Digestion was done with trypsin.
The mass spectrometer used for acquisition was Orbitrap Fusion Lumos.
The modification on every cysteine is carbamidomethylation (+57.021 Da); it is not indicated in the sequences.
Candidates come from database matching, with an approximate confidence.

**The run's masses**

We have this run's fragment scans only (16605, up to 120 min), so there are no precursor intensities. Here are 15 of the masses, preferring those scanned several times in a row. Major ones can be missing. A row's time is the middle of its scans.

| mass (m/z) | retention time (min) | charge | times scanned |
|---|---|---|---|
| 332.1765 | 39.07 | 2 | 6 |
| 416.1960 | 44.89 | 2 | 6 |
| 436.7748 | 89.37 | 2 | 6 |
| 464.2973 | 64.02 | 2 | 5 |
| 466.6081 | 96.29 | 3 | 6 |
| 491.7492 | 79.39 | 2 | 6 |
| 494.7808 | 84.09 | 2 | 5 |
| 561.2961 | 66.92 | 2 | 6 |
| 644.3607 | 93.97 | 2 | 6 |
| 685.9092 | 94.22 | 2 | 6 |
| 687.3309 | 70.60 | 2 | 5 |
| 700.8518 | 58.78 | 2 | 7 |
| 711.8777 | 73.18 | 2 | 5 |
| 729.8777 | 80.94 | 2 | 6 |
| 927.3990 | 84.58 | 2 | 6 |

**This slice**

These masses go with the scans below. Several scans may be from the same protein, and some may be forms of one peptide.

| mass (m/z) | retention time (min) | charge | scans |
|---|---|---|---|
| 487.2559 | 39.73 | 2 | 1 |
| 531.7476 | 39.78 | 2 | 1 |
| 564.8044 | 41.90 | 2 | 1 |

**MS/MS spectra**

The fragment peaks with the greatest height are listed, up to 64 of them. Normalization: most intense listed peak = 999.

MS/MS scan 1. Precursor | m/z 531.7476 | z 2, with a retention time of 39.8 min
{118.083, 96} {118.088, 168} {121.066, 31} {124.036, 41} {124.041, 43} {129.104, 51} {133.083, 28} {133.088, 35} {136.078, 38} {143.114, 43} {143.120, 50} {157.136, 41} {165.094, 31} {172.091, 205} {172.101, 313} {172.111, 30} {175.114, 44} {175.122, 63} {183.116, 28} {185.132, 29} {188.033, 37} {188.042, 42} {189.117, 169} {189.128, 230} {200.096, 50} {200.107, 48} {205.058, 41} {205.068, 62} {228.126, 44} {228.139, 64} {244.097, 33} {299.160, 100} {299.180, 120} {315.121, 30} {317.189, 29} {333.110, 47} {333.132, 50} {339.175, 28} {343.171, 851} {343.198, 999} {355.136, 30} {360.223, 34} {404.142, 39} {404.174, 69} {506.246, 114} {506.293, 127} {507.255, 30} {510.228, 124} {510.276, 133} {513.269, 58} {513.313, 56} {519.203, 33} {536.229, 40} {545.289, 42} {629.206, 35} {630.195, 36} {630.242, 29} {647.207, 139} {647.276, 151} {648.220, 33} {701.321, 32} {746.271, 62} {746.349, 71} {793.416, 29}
Suggested sequence: GM[+15.9949]QADQVQAV
Est. probability: 0.90
Explained peaks:
{118.083, 96}[?] {118.088, 168}[y(1)+] {121.066, 31}[?] {124.036, 41}[?] {124.041, 43}[?] {129.104, 51}[?] {133.083, 28}[?] {133.088, 35}[?] {136.078, 38}[?] {143.114, 43}[?] {143.120, 50}[?] {157.136, 41}[?] {165.094, 31}[?] {172.091, 205}[?] {172.101, 313}[?] {172.111, 30}[?] {175.114, 44}[?] {175.122, 63}[?] {183.116, 28}[?] {185.132, 29}[?] {188.033, 37}[?] {188.042, 42}[?] {189.117, 169}[?] {189.128, 230}[y(2)+] {200.096, 50}[?] {200.107, 48}[?] {205.058, 41}[?] {205.068, 62}[b(2)+] {228.126, 44}[?] {228.139, 64}[?] {244.097, 33}[?] {299.160, 100}[?] {299.180, 120}[y(3)-H2O+] {315.121, 30}[b(3)-H2O+] {317.189, 29}[y(3)+] {333.110, 47}[?] {333.132, 50}[b(3)+] {339.175, 28}[?] {343.171, 851}[?] {343.198, 999}[?] {355.136, 30}[?] {360.223, 34}[?] {404.142, 39}[?] {404.174, 69}[b(4)+] {506.246, 114}[?] {506.293, 127}[?] {507.255, 30}[?] {510.228, 124}[?] {510.276, 133}[?] {513.269, 58}[?] {513.313, 56}[?] {519.203, 33}[b(5)+] {536.229, 40}[?] {545.289, 42}[?] {629.206, 35}[?] {630.195, 36}[?] {630.242, 29}[b(6)-NH3+] {647.207, 139}[?] {647.276, 151}[b(6)+] {648.220, 33}[?] {701.321, 32}[?] {746.271, 62}[?] {746.349, 71}[b(7)+] {793.416, 29}[?]

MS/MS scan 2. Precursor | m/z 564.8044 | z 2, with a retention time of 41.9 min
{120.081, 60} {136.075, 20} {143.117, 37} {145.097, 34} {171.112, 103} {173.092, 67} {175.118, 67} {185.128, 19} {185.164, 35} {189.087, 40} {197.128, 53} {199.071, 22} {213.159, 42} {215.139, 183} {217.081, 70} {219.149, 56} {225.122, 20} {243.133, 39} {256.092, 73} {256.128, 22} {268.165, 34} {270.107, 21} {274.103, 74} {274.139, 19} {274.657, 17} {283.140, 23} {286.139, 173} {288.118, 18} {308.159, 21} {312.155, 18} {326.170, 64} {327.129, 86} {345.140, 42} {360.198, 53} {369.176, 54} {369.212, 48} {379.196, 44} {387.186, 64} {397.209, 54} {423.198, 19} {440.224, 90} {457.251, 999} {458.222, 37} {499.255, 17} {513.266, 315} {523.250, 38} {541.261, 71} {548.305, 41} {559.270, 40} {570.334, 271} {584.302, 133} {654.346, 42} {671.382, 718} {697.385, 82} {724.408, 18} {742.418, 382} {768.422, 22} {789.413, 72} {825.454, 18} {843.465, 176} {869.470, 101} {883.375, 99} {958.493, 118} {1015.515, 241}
Suggested sequence: LGDTAALPGGTR
Est. probability: 0.99
Explained peaks:
{120.081, 60}[?] {136.075, 20}[?] {143.117, 37}[a(2)+] {145.097, 34}[?] {171.112, 103}[b(2)+] {173.092, 67}[?] {175.118, 67}[y(1)+] {185.128, 19}[?] {185.164, 35}[?] {189.087, 40}[?] {197.128, 53}[?] {199.071, 22}[?] {213.159, 42}[?] {215.139, 183}[?] {217.081, 70}[?] {219.149, 56}[?] {225.122, 20}[?] {243.133, 39}[?] {256.092, 73}[GDT-H2O internal] {256.128, 22}[?] {268.165, 34}[LPG internal] {270.107, 21}[DTA-H2O internal] {274.103, 74}[GDT internal] {274.139, 19}[?] {274.657, 17}[?] {283.140, 23}[?] {286.139, 173}[b(3)+] {288.118, 18}[DTA internal] {308.159, 21}[?] {312.155, 18}[?] {326.170, 64}[?] {327.129, 86}[?] {345.140, 42}[GDTA internal] {360.198, 53}[?] {369.176, 54}[b(4)-H2O+] {369.212, 48}[?] {379.196, 44}[?] {387.186, 64}[b(4)+] {397.209, 54}[?] {423.198, 19}[?] {440.224, 90}[?] {457.251, 999}[?] {458.222, 37}[b(5)+] {499.255, 17}[y(11)-H2O++] {513.266, 315}[?] {523.250, 38}[?] {541.261, 71}[?] {548.305, 41}[?] {559.270, 40}[?] {570.334, 271}[?] {584.302, 133}[?] {654.346, 42}[?] {671.382, 718}[y(7)+] {697.385, 82}[?] {724.408, 18}[y(8)-H2O+] {742.418, 382}[y(8)+] {768.422, 22}[?] {789.413, 72}[?] {825.454, 18}[y(9)-H2O+] {843.465, 176}[y(9)+] {869.470, 101}[?] {883.375, 99}[?] {958.493, 118}[y(10)+] {1015.515, 241}[y(11)+]

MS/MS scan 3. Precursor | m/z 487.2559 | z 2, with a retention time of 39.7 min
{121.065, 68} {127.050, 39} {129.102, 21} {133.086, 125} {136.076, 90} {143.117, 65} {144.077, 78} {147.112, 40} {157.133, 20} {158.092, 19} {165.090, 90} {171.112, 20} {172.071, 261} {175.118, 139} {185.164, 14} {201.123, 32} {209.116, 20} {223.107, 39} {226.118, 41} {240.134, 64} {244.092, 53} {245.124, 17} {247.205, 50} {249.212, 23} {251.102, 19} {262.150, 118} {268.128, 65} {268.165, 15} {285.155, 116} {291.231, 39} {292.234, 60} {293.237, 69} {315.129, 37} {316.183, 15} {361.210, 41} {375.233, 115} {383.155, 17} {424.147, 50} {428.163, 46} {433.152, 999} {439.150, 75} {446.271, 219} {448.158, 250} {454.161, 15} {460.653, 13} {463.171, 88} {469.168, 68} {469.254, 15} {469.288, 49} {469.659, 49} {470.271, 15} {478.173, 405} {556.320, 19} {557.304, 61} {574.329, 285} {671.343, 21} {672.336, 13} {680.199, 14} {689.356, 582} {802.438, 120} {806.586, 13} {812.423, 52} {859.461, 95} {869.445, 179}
Suggested sequence: NGLDQAISR
Est. probability: 0.99
Explained peaks:
{121.065, 68}[?] {127.050, 39}[?] {129.102, 21}[?] {133.086, 125}[?] {136.076, 90}[?] {143.117, 65}[?] {144.077, 78}[a(2)+] {147.112, 40}[?] {157.133, 20}[?] {158.092, 19}[y(1)-NH3+] {165.090, 90}[?] {171.112, 20}[?] {172.071, 261}[b(2)+] {175.118, 139}[y(1)+] {185.164, 14}[?] {201.123, 32}[?] {209.116, 20}[?] {223.107, 39}[?] {226.118, 41}[?] {240.134, 64}[?] {244.092, 53}[?] {245.124, 17}[y(2)-NH3+] {247.205, 50}[?] {249.212, 23}[?] {251.102, 19}[?] {262.150, 118}[y(2)+] {268.128, 65}[b(3)-NH3+] {268.165, 15}[?] {285.155, 116}[b(3)+] {291.231, 39}[?] {292.234, 60}[?] {293.237, 69}[?] {315.129, 37}[DQA internal] {316.183, 15}[?] {361.210, 41}[?] {375.233, 115}[y(3)+] {383.155, 17}[b(4)-NH3+] {424.147, 50}[?] {428.163, 46}[?] {433.152, 999}[?] {439.150, 75}[?] {446.271, 219}[y(4)+] {448.158, 250}[?] {454.161, 15}[?] {460.653, 13}[?] {463.171, 88}[?] {469.168, 68}[?] {469.254, 15}[?] {469.288, 49}[?] {469.659, 49}[?] {470.271, 15}[?] {478.173, 405}[?] {556.320, 19}[y(5)-H2O+] {557.304, 61}[y(5)-NH3+] {574.329, 285}[y(5)+] {671.343, 21}[y(6)-H2O+] {672.336, 13}[y(6)-H2O+ isotope] {680.199, 14}[?] {689.356, 582}[y(6)+] {802.438, 120}[y(7)+] {806.586, 13}[?] {812.423, 52}[?] {859.461, 95}[y(8)+] {869.445, 179}[?]

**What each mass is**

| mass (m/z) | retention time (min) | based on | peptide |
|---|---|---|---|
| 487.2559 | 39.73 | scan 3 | NGLDQAISR |
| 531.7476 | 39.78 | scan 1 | GM[+15.9949]QADQVQAV |
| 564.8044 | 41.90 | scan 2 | LGDTAALPGGTR |